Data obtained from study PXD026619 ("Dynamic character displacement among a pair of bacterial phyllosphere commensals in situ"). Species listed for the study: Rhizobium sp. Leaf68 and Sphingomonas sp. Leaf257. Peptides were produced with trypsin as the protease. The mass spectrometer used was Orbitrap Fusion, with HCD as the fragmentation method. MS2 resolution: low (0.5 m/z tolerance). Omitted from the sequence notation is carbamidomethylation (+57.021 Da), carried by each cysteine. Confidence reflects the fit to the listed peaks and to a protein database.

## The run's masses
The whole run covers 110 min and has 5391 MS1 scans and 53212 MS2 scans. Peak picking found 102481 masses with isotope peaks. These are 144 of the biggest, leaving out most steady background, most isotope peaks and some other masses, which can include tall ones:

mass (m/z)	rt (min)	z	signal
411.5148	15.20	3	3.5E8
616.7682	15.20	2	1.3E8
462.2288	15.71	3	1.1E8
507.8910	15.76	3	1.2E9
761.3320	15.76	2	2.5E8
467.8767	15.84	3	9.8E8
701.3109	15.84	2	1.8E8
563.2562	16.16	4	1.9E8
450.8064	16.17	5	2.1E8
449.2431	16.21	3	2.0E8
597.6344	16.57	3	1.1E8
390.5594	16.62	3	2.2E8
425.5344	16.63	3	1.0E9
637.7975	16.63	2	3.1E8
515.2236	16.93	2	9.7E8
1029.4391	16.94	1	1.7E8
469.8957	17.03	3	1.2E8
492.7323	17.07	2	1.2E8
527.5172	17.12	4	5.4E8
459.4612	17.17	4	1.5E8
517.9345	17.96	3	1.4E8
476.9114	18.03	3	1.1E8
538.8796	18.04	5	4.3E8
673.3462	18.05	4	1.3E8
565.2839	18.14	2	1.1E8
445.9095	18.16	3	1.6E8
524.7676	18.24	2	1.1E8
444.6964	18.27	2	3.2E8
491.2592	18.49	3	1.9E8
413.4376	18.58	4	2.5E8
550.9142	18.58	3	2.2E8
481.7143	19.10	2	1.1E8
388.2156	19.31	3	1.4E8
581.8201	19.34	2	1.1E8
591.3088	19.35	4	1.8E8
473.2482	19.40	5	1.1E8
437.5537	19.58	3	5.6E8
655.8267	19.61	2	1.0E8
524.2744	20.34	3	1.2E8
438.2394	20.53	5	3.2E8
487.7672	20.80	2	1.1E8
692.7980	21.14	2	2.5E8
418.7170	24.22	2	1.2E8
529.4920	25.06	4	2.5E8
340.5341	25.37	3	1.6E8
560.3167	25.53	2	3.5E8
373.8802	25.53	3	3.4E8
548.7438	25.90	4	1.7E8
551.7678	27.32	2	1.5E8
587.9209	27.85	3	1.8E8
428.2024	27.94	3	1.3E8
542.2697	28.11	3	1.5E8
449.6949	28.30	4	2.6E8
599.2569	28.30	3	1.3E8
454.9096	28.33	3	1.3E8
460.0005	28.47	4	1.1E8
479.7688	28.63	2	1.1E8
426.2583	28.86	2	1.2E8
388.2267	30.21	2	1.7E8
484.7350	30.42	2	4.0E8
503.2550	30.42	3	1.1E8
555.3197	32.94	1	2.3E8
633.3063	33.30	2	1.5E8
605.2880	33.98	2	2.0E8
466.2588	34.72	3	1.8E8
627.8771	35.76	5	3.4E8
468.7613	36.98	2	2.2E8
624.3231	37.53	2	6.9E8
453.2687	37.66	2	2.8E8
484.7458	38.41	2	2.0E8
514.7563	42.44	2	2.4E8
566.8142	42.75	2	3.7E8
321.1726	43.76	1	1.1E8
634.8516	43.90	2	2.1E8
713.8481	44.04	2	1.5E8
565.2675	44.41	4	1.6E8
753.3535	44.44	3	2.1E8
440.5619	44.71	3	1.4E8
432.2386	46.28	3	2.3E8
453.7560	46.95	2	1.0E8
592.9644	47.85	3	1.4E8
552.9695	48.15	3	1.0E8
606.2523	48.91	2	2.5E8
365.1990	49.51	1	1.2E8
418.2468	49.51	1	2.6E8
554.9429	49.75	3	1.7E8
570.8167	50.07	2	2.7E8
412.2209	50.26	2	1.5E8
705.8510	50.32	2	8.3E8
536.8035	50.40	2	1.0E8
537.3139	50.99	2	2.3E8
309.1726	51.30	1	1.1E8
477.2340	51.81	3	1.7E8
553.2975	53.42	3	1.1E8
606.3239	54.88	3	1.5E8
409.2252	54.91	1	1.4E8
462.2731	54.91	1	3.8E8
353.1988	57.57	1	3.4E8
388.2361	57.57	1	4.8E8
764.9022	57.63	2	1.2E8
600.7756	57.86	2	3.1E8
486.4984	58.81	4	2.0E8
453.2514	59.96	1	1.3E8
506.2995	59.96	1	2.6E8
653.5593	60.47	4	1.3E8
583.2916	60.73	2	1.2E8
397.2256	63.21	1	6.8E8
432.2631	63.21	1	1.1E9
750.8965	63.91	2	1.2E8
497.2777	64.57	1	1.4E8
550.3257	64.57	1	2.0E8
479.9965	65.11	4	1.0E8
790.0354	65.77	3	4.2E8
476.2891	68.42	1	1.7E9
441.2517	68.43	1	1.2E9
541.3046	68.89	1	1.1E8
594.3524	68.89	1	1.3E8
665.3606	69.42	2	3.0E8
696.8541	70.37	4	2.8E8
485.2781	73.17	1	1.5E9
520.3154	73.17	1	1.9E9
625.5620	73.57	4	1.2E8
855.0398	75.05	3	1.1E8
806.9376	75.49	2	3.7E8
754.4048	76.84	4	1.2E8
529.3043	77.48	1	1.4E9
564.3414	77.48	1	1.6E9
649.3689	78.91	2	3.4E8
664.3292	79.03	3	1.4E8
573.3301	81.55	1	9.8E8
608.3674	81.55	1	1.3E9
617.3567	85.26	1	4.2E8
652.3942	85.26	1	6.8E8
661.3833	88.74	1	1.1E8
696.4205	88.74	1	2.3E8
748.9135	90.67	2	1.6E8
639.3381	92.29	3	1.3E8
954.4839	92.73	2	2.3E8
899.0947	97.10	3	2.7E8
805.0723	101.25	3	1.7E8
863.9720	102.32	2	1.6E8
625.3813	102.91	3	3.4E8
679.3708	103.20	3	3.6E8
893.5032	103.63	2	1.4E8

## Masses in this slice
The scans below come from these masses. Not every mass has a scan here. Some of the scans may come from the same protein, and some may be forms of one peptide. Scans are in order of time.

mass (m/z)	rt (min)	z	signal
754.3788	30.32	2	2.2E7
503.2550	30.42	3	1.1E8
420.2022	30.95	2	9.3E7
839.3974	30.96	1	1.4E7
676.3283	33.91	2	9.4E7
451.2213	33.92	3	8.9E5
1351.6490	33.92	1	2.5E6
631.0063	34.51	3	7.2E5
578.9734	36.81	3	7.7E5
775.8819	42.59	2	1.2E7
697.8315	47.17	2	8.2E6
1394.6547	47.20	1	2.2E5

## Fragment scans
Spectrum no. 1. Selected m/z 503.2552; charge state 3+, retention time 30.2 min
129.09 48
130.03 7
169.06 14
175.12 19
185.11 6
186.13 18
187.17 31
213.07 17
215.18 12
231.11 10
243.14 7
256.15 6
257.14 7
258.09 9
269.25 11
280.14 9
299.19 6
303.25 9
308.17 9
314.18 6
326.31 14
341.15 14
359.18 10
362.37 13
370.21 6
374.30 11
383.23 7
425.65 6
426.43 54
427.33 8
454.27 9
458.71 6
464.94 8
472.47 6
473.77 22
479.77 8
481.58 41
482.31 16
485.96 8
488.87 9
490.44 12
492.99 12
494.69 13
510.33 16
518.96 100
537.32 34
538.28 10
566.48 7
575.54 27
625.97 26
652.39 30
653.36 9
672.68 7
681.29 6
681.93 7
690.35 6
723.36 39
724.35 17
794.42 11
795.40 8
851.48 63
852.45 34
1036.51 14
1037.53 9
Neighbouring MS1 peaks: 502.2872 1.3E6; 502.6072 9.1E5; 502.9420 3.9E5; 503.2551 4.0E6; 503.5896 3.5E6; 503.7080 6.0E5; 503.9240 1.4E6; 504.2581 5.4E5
Peak assignments:
y(1) +R	175.12
y(2) +K	303.25
y(3) +A	374.30
y(4) +Y	537.32
y(4)++	269.25
y(5) +D	652.39
y(6) +A	723.36
y(6)++	362.37
y(7) +A	794.42
y(8) +G	851.48
y(8)++	426.43
y(9)++ +Q	490.44
y(10) +G	1036.51
y(10)++	518.96
y(11)++ +L	575.54
y(12)++ +T	625.97
y(13)++ +E	690.35
b(2) +GA	129.09
b(3) +E	258.09
b(4) +T	359.18
y(11)-H2O++	566.48
b(4)-H2O	341.15
b(5)-H2O	454.27
y(4) isotope	538.28
y(5) isotope	653.36
y(6) isotope	724.35
y(7) isotope	795.40
y(8) isotope	852.45
y(10) isotope	1037.53
First choice: GAETLGQGAADYAKR
Reliability: 0.99
Not ruled out: none found
From: TIGR01841 family phasin (phaP, A0ABU5LQZ9, Sphingomonas sanguinis)

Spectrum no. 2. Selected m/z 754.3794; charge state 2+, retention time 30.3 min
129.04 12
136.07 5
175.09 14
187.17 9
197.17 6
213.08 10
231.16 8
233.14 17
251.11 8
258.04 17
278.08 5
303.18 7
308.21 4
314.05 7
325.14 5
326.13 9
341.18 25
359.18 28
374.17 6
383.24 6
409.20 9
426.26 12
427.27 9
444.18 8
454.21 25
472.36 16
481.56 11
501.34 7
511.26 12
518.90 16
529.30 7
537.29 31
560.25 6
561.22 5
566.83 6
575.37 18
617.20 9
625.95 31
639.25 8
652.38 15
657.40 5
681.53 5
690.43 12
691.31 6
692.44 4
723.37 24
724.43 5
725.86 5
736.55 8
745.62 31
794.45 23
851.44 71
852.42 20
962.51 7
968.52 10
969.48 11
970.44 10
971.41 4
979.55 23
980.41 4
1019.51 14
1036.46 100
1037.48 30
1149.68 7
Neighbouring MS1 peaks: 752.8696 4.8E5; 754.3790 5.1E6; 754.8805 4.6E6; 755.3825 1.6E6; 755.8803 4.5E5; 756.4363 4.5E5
Same neutral mass as scan 1, in a different charge state and at about the same time. Shared peaks include that scan's y(7), y(8), y(8)++, y(10), y(10)++, y(11)++, y(12)++ and y(13)++.
Peak assignments:
y(1) +R	175.09
y(2) +K	303.18
y(3) +A	374.17
y(4) +Y	537.29
y(5) +D	652.38
y(6) +A	723.37
y(7) +A	794.45
y(8) +G	851.44
y(8)++	426.26
y(9) +Q	979.55
y(10) +G	1036.46
y(10)++	518.90
y(11) +L	1149.68
y(11)++	575.37
y(12)++ +T	625.95
y(13)++ +E	690.43
y(14)++ +A	725.86
b(2) +GA	129.04
b(3) +E	258.04
b(4) +T	359.18
b(5) +L	472.36
b(6) +G	529.30
b(7) +Q	657.40
b(11)	971.41
y(9)-NH3	962.51
y(10)-NH3	1019.51
b(4)-H2O	341.18
b(5)-H2O	454.21
b(6)-H2O	511.26
b(7)-H2O	639.25
a(5)	444.18
a(6)	501.34
p-H2O++	745.62
immonium Y	136.07
y(6) isotope	724.43
y(8) isotope	852.42
y(9) isotope	980.41
y(10) isotope	1037.48
First choice: GAETLGQGAADYAKR
Reliability: 0.99
Not ruled out: none found
From: TIGR01841 family phasin (phaP, A0ABU5LQZ9, Sphingomonas sanguinis)

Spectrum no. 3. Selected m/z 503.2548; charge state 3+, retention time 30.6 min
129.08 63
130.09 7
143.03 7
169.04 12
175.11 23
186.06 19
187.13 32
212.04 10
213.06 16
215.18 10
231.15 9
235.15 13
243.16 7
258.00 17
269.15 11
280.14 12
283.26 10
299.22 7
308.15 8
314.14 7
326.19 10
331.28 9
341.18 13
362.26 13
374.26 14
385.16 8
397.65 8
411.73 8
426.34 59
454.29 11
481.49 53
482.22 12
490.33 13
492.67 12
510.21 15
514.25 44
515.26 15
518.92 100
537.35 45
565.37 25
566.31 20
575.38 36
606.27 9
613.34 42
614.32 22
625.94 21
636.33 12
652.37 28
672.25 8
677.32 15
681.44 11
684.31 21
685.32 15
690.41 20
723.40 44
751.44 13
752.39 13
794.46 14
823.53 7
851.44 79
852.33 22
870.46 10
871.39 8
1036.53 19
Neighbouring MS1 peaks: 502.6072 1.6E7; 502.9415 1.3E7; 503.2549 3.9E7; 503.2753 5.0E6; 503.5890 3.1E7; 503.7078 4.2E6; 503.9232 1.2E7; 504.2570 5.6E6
Same precursor as scan 1 and at about the same time. Recurring here: that scan's y(8), y(8)++, y(9)++, y(10), y(10)++, y(11)++, y(12)++ and y(13)++.
Peak assignments:
y(1) +R	175.11
y(3) +AK	374.26
y(4) +Y	537.35
y(4)++	269.15
y(5) +D	652.37
y(6) +A	723.40
y(6)++	362.26
y(7) +A	794.46
y(7)++	397.65
y(8) +G	851.44
y(8)++	426.34
y(9)++ +Q	490.33
y(10) +G	1036.53
y(10)++	518.92
y(11)++ +L	575.38
y(12)++ +T	625.94
y(13)++ +E	690.41
b(2) +GA	129.08
b(3) +E	258.00
b(4)-H2O	341.18
b(5)-H2O	454.29
y(8) isotope	852.33
First choice: GAETLGQGAADYAKR
Reliability: 0.99
Not ruled out: none found
From: TIGR01841 family phasin (phaP, A0ABU5LQZ9, Sphingomonas sanguinis)

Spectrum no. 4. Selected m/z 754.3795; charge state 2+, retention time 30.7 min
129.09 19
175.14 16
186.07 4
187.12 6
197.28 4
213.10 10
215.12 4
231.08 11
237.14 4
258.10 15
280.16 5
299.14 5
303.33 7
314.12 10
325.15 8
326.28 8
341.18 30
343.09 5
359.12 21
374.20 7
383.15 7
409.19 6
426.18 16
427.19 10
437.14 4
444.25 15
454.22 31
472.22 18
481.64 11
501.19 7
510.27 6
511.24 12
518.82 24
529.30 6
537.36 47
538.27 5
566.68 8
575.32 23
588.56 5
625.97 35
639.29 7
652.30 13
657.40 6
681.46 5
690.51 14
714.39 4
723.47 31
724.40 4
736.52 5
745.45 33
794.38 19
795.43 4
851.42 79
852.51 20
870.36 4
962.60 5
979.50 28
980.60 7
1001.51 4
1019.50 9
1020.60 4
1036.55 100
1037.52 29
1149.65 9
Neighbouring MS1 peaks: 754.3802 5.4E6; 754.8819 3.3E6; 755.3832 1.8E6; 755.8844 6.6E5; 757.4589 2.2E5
Same precursor as scan 2 and at about the same time. The peaks in common include that scan's y(8)++, y(9), y(10), y(10)++, y(11), y(11)++, y(12)++ and y(13)++.
Peak assignments:
y(1) +R	175.14
y(2) +K	303.33
y(3) +A	374.20
y(4) +Y	537.36
y(5) +D	652.30
y(6) +A	723.47
y(7) +A	794.38
y(8) +G	851.42
y(8)++	426.18
y(9) +Q	979.50
y(10) +G	1036.55
y(10)++	518.82
y(11) +L	1149.65
y(11)++	575.32
y(12)++ +T	625.97
y(13)++ +E	690.51
b(2) +GA	129.09
b(3) +E	258.10
b(4) +T	359.12
b(5) +L	472.22
b(6) +G	529.30
b(7) +Q	657.40
b(8) +G	714.39
y(10)-NH3	1019.50
b(4)-H2O	341.18
b(5)-H2O	454.22
b(6)-H2O	511.24
b(7)-H2O	639.29
a(5)	444.25
a(6)	501.19
p-H2O++	745.45
y(4) isotope	538.27
y(6) isotope	724.40
y(7) isotope	795.43
y(8) isotope	852.51
y(9) isotope	980.60
y(10)-NH3 isotope	1020.60
y(10) isotope	1037.52
First choice: GAETLGQGAADYAKR
Reliability: 0.99
Not ruled out: none found
From: TIGR01841 family phasin (phaP, A0ABU5LQZ9, Sphingomonas sanguinis)

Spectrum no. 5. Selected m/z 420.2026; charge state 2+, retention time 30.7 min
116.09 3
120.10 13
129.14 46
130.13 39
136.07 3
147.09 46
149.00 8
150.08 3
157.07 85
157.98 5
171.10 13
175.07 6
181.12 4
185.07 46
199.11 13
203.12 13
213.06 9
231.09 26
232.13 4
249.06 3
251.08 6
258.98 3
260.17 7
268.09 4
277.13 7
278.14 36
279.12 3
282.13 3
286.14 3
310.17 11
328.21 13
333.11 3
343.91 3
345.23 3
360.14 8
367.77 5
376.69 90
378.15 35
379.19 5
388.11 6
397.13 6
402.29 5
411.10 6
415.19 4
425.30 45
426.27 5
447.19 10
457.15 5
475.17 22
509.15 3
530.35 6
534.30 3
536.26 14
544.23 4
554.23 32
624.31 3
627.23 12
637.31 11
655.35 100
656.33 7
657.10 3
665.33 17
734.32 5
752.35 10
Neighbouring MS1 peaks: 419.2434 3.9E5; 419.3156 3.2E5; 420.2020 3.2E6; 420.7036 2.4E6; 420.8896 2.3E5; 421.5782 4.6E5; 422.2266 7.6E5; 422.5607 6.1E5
Peak assignments:
y(1) +K	147.09
y(2) +M	278.14
y(3) +F	425.30
y(4) +E	554.23
y(5) +T	655.35
y(5)++	328.21
y(6) +P	752.35
y(6)++	376.69
b(2) +SP	185.07
b(3) +T	286.14
b(4) +E	415.19
y(1)-H2O	129.14
y(2)-H2O	260.17
y(4)-H2O	536.26
y(5)-H2O	637.31
y(6)-H2O	734.32
b(3)-H2O	268.09
b(4)-H2O	397.13
b(5)-H2O	544.23
a(2)	157.07
a(6)	665.33
immonium F	120.10
y(3) isotope	426.27
y(5) isotope	656.33
First choice: SPTEFMK
Reliability: 0.99
Not ruled out: none found
From: TIGR01841 family phasin (phaP, A0ABU5LQZ9, Sphingomonas sanguinis)

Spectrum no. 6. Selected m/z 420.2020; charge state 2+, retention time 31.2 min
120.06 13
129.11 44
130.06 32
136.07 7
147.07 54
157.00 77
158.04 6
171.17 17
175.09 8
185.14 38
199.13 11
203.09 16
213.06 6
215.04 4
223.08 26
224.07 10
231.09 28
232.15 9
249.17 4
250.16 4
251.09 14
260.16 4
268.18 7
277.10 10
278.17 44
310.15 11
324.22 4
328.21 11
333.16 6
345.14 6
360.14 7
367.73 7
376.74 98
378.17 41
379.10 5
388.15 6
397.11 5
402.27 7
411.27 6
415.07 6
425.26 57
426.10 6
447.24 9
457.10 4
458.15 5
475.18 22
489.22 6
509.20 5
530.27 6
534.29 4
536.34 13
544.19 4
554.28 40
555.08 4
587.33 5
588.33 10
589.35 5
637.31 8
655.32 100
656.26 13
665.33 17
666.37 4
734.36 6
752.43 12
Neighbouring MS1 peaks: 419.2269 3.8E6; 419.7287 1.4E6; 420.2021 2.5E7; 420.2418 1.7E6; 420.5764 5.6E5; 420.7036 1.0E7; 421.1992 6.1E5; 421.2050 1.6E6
Same precursor as scan 5 and at about the same time. Recurring here: scan 5's y(1), y(2), y(3), y(4), y(5), y(5)++, y(6) and y(6)++.
Peak assignments:
y(1) +K	147.07
y(2) +M	278.17
y(3) +F	425.26
y(4) +E	554.28
y(5) +T	655.32
y(5)++	328.21
y(6) +P	752.43
y(6)++	376.74
b(2) +SP	185.14
y(1)-H2O	129.11
y(2)-H2O	260.16
y(4)-H2O	536.34
y(5)-H2O	637.31
y(6)-H2O	734.36
b(3)-H2O	268.18
b(4)-H2O	397.11
b(5)-H2O	544.19
a(2)	157.00
a(5)	534.29
a(6)	665.33
p-H2O++	411.27
immonium F	120.06
y(3) isotope	426.10
y(5) isotope	656.26
First choice: SPTEFMK
Reliability: 0.99
Not ruled out: none found
From: TIGR01841 family phasin (phaP, A0ABU5LQZ9, Sphingomonas sanguinis)

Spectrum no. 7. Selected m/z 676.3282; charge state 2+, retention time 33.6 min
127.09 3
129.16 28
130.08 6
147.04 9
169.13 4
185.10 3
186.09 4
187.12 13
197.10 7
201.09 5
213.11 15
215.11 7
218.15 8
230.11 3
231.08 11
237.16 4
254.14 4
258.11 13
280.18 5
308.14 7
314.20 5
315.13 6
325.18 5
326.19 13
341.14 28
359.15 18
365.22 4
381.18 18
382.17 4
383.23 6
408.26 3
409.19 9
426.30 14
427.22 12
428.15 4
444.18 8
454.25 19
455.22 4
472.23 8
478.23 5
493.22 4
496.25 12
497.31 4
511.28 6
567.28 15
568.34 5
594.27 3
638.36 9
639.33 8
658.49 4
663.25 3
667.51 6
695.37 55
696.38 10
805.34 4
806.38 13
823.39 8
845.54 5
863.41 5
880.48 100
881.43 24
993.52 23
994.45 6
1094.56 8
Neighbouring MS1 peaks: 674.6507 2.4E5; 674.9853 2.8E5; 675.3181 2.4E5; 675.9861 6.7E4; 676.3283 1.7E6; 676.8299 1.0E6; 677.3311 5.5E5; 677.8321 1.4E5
Compared with scan 3, this peptide measures about 156.10 Da lighter. The peaks in common include that scan's b(2) and b(3). Shifted by that mass: that scan's y(3) to 218.15 (y(2) here), y(4) to 381.18 (y(3) here), y(5) to 496.25 (y(4) here), y(6) to 567.28 (y(5) here), y(7) to 638.36 (y(6) here).
Peak assignments:
y(1) +K	147.04
y(2) +A	218.15
y(3) +Y	381.18
y(4) +D	496.25
y(5) +A	567.28
y(6) +A	638.36
y(7) +G	695.37
y(8) +Q	823.39
y(9) +G	880.48
y(10) +L	993.52
y(11) +T	1094.56
b(2) +GA	129.16
b(3) +E	258.11
b(4) +T	359.15
b(5) +L	472.23
y(2)-NH3	201.09
y(4)-H2O	478.23
y(8)-H2O	805.34
y(8)-NH3	806.38
y(9)-NH3	863.41
b(4)-H2O	341.14
b(5)-H2O	454.25
b(6)-H2O	511.28
a(3)	230.11
a(5)	444.18
p-H2O++	667.51
y(3) isotope	382.17
y(5) isotope	568.34
y(9) isotope	881.43
y(10) isotope	994.45
First choice: GAETLGQGAADYAK
Reliability: 0.99
Not ruled out: none found
From: TIGR01841 family phasin (phaP, A0ABU5LQZ9, Sphingomonas sanguinis)

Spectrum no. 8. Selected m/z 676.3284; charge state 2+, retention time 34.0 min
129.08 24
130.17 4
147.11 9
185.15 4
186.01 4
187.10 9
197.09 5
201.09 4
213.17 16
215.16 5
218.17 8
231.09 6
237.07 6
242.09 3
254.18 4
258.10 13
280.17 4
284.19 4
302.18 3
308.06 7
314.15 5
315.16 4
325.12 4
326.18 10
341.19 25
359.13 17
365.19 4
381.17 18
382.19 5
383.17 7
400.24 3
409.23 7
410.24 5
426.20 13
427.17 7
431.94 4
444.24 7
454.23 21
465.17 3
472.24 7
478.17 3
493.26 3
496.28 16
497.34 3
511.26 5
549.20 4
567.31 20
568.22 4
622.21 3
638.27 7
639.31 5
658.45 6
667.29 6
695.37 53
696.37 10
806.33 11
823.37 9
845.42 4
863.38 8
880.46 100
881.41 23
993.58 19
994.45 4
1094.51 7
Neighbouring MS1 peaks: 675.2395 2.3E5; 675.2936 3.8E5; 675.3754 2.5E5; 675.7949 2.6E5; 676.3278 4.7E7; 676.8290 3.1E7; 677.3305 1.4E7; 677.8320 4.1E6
Same precursor as scan 7 and at about the same time. Recurring here: scan 7's y(4), y(5), y(6), y(7), y(8), y(9), y(10) and y(11).
Peak assignments:
y(1) +K	147.11
y(2) +A	218.17
y(3) +Y	381.17
y(4) +D	496.28
y(5) +A	567.31
y(6) +A	638.27
y(7) +G	695.37
y(8) +Q	823.37
y(9) +G	880.46
y(10) +L	993.58
y(11) +T	1094.51
b(2) +GA	129.08
b(3) +E	258.10
b(4) +T	359.13
b(5) +L	472.24
y(2)-NH3	201.09
y(4)-H2O	478.17
y(5)-H2O	549.20
y(8)-NH3	806.33
y(9)-NH3	863.38
b(4)-H2O	341.19
b(5)-H2O	454.23
b(6)-H2O	511.26
a(5)	444.24
p-H2O++	667.29
y(3) isotope	382.19
y(5) isotope	568.22
y(9) isotope	881.41
y(10) isotope	994.45
First choice: GAETLGQGAADYAK
Reliability: 0.99
Not ruled out: none found
From: TIGR01841 family phasin (phaP, A0ABU5LQZ9, Sphingomonas sanguinis)

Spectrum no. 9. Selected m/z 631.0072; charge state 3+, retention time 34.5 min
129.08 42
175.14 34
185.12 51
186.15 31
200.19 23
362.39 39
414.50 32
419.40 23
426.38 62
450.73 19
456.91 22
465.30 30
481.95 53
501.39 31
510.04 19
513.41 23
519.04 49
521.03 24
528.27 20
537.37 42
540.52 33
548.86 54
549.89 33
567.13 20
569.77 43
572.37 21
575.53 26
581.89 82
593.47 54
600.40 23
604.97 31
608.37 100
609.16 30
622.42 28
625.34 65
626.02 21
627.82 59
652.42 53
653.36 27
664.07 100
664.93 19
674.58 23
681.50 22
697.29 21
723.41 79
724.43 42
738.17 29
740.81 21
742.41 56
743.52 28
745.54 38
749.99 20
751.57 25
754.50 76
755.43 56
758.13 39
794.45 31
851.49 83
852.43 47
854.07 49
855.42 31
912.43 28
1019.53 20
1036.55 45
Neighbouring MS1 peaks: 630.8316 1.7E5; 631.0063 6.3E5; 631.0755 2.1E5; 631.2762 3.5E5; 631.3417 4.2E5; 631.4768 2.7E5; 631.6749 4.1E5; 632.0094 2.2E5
Compared with scan 4, this peptide measures about 383.26 Da heavier. Recurring here: scan 4's y(6), y(7), y(8), y(8)++, y(10), y(10)++, y(11)++ and y(12)++. Shifted by that mass: that scan's b(4) to 742.41 (b(8) here), b(6) to 912.43 (b(10) here).
Peak assignments:
y(1) +R	175.14
y(4) +YAK	537.37
y(5) +D	652.42
y(6) +A	723.41
y(6)++	362.39
y(7) +A	794.45
y(8) +G	851.49
y(8)++	426.38
y(10) +GQ	1036.55
y(10)++	519.04
y(11)++ +L	575.53
y(12)++ +T	626.02
y(15)++ +GAE	754.50
y(17)++ +AK	854.07
y(17)+++	569.77
y(18)+++ +A	593.47
b(2) +IA	185.12
b(8)	742.41
b(10) +LG	912.43
b(10)++	456.91
b(11)++ +Q	521.03
y(10)-NH3	1019.53
y(13)-H2O++	681.50
b(9)-H2O++	419.40
p-H2O+++	625.34
y(5) isotope	653.36
y(6) isotope	724.43
b(8) isotope	743.52
y(8) isotope	852.43
First choice: IAAKGAETLGQGAADYAKR
Reliability: 0.99
Not ruled out: none found
From: TIGR01841 family phasin (phaP, A0ABU5LQZ9, Sphingomonas sanguinis)

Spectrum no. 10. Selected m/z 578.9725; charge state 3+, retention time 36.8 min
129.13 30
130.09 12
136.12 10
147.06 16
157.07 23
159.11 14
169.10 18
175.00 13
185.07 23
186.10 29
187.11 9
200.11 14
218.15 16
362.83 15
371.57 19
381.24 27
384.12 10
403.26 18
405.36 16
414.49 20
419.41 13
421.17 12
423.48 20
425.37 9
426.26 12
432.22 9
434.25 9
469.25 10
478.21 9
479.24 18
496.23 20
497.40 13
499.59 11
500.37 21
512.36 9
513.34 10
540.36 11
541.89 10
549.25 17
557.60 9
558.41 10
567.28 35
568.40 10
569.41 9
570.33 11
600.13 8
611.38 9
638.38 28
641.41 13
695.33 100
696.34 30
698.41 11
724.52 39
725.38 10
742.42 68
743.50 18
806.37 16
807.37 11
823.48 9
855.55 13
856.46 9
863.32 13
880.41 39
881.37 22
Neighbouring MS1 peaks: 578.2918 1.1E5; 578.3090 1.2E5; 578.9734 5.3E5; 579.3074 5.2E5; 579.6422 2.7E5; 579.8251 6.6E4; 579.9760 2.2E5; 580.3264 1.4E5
Against scan 9, the neutral mass is about 156.10 Da lighter. Recurring here: scan 9's b(2) and b(8). Moved by the same mass: scan 9's y(4) to 381.24 (y(3) here), y(5) to 496.23 (y(4) here), y(6) to 567.28 (y(5) here), y(7) to 638.38 (y(6) here), y(8) to 695.33 (y(7) here).
Peak assignments:
y(1) +K	147.06
y(2) +A	218.15
y(3) +Y	381.24
y(4) +D	496.23
y(5) +A	567.28
y(6) +A	638.38
y(7) +G	695.33
y(8) +Q	823.48
y(9) +G	880.41
b(2) +IA	185.07
b(6)	512.36
b(7) +E	641.41
b(8) +T	742.42
b(9) +L	855.55
y(1)-H2O	129.13
y(2)-H2O	200.11
y(4)-H2O	478.21
y(4)-NH3	479.24
y(8)-NH3	806.37
b(12)++ or y(5)-H2O	549.25
immonium Y	136.12
y(5) isotope	568.40
y(7) isotope	696.34
b(8) isotope	743.50
y(9) isotope	881.37
First choice: IAAKGAETLGQGAADYAK
Reliability: 0.99
Not ruled out: none found
From: TIGR01841 family phasin (phaP, A0ABU5LQZ9, Sphingomonas sanguinis)

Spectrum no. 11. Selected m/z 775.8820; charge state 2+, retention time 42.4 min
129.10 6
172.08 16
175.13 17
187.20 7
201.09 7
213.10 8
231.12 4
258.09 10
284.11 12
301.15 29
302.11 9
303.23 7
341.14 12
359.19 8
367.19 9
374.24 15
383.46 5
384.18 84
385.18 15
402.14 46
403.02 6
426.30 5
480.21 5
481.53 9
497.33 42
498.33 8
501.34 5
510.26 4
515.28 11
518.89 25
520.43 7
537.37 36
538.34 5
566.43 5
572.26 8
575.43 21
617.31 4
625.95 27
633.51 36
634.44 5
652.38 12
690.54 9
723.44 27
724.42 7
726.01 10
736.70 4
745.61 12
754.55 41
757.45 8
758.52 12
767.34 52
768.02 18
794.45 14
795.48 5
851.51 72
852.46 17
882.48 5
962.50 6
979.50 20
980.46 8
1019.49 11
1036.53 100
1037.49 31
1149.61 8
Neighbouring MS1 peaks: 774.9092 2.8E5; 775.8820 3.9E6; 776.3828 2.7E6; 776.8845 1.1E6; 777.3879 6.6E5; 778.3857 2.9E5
Relative to scan 4, this peptide measures about 43.00 Da heavier. The peaks in common include that scan's y(8)++, y(9), y(10), y(10)++, y(11), y(11)++, y(12)++ and y(13)++. Shifted by that mass: that scan's b(2) to 172.08, b(3) to 301.15, b(4) to 402.14, b(5) to 515.28, b(6) to 572.26.
Peak assignments:
y(1) +R	175.13
y(2) +K	303.23
y(3) +A	374.24
y(4) +Y	537.37
y(5) +D	652.38
y(6) +A	723.44
y(7) +A	794.45
y(8) +G	851.51
y(8)++	426.30
y(9) +Q	979.50
y(10) +G	1036.53
y(10)++	518.89
y(11) +L	1149.61
y(11)++	575.43
y(12)++ +T	625.95
y(13)++ +E	690.54
y(14)++ +A	726.01
b(2) +[Carbamyl]-GA	172.08
b(3) +E	301.15
b(4) +T	402.14
b(5) +L	515.28
b(6) +G	572.26
b(8) +QG	757.45
y(4)-NH3	520.43
y(9)-NH3	962.50
y(10)-NH3	1019.49
y(11)-H2O++	566.43
b(3)-NH3	284.11
b(4)-H2O	384.18
b(5)-H2O	497.33
b(10)-NH3	882.48
p-H2O++	767.34
b(4)-H2O isotope	385.18
b(4) isotope	403.02
b(5)-H2O isotope	498.33
y(4) isotope	538.34
y(6) isotope	724.42
y(7) isotope	795.48
y(8) isotope	852.46
y(9) isotope	980.46
y(10) isotope	1037.49
First choice: [Carbamyl]-GAETLGQGAADYAKR
Reliability: 0.90
Not ruled out: none found
From: TIGR01841 family phasin (phaP, A0ABU5LQZ9, Sphingomonas sanguinis)

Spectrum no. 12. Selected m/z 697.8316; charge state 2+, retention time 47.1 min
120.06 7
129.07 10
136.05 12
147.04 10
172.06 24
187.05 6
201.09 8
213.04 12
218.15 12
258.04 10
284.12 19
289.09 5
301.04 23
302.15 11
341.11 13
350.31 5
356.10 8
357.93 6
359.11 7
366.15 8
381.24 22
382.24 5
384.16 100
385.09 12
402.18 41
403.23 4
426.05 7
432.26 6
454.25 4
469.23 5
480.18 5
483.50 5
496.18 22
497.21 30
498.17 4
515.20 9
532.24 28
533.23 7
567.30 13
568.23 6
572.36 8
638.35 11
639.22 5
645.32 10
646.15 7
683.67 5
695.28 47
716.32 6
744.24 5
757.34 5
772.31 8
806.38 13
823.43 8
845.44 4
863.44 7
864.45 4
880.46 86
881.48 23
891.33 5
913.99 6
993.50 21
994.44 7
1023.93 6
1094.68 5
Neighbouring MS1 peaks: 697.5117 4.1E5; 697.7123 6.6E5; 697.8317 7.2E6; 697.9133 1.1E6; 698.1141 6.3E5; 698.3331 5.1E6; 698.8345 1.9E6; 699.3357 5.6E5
Against scan 8, the neutral mass is about 43.01 Da heavier. Recurring here: scan 8's y(4), y(5), y(6), y(7), y(8), y(9), y(10) and y(11). Moved by the same mass: scan 8's b(2) to 172.06, b(3) to 301.04, b(4) to 402.18, b(5) to 515.20.
Peak assignments:
y(1) +K	147.04
y(2) +A	218.15
y(3) +Y	381.24
y(4) +D	496.18
y(5) +A	567.30
y(6) +A	638.35
y(7) +G	695.28
y(8) +Q	823.43
y(9) +G	880.46
y(10) +L	993.50
y(11) +T	1094.68
b(2) +[Carbamyl]-GA	172.06
b(3) +E	301.04
b(4) +T	402.18
b(5) +L	515.20
b(6) +G	572.36
b(8) +QG	757.34
y(1)-H2O	129.07
y(2)-NH3	201.09
y(8)-NH3	806.38
y(9)-NH3	863.44
b(3)-NH3	284.12
b(4)-H2O	384.16
b(5)-H2O or y(10)++	497.21
immonium Y	136.05
y(3) isotope	382.24
b(4)-H2O isotope	385.09
b(4) isotope	403.23
y(6) isotope	639.22
y(9)-NH3 isotope	864.45
y(9) isotope	881.48
y(10) isotope	994.44
First choice: [Carbamyl]-GAETLGQGAADYAK
Reliability: 0.85
Not ruled out: none found
From: TIGR01841 family phasin (phaP, A0ABU5LQZ9, Sphingomonas sanguinis)

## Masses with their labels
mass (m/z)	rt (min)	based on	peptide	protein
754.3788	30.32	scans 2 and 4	GAETLGQGAADYAKR	phaP
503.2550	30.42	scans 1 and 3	GAETLGQGAADYAKR	phaP
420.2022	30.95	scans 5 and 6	SPTEFMK	phaP
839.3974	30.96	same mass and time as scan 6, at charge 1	SPTEFMK	phaP
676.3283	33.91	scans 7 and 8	GAETLGQGAADYAK	phaP
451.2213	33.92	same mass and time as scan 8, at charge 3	GAETLGQGAADYAK	phaP
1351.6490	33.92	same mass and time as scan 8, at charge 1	GAETLGQGAADYAK	phaP
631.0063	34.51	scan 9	IAAKGAETLGQGAADYAKR	phaP
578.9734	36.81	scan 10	IAAKGAETLGQGAADYAK	phaP
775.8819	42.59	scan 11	[Carbamyl]-GAETLGQGAADYAKR	phaP
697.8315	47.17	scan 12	[Carbamyl]-GAETLGQGAADYAK	phaP
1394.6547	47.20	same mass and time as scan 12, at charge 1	[Carbamyl]-GAETLGQGAADYAK	phaP

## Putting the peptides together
- Scans 1, 2, 3, 4, 5, 6, 7, 8, 9, 10, 11 and 12: 5 peptides of TIGR01841 family phasin (phaP, A0ABU5LQZ9, Sphingomonas sanguinis). These scans cover residues 209-227 and 244-250 of its 300 residues.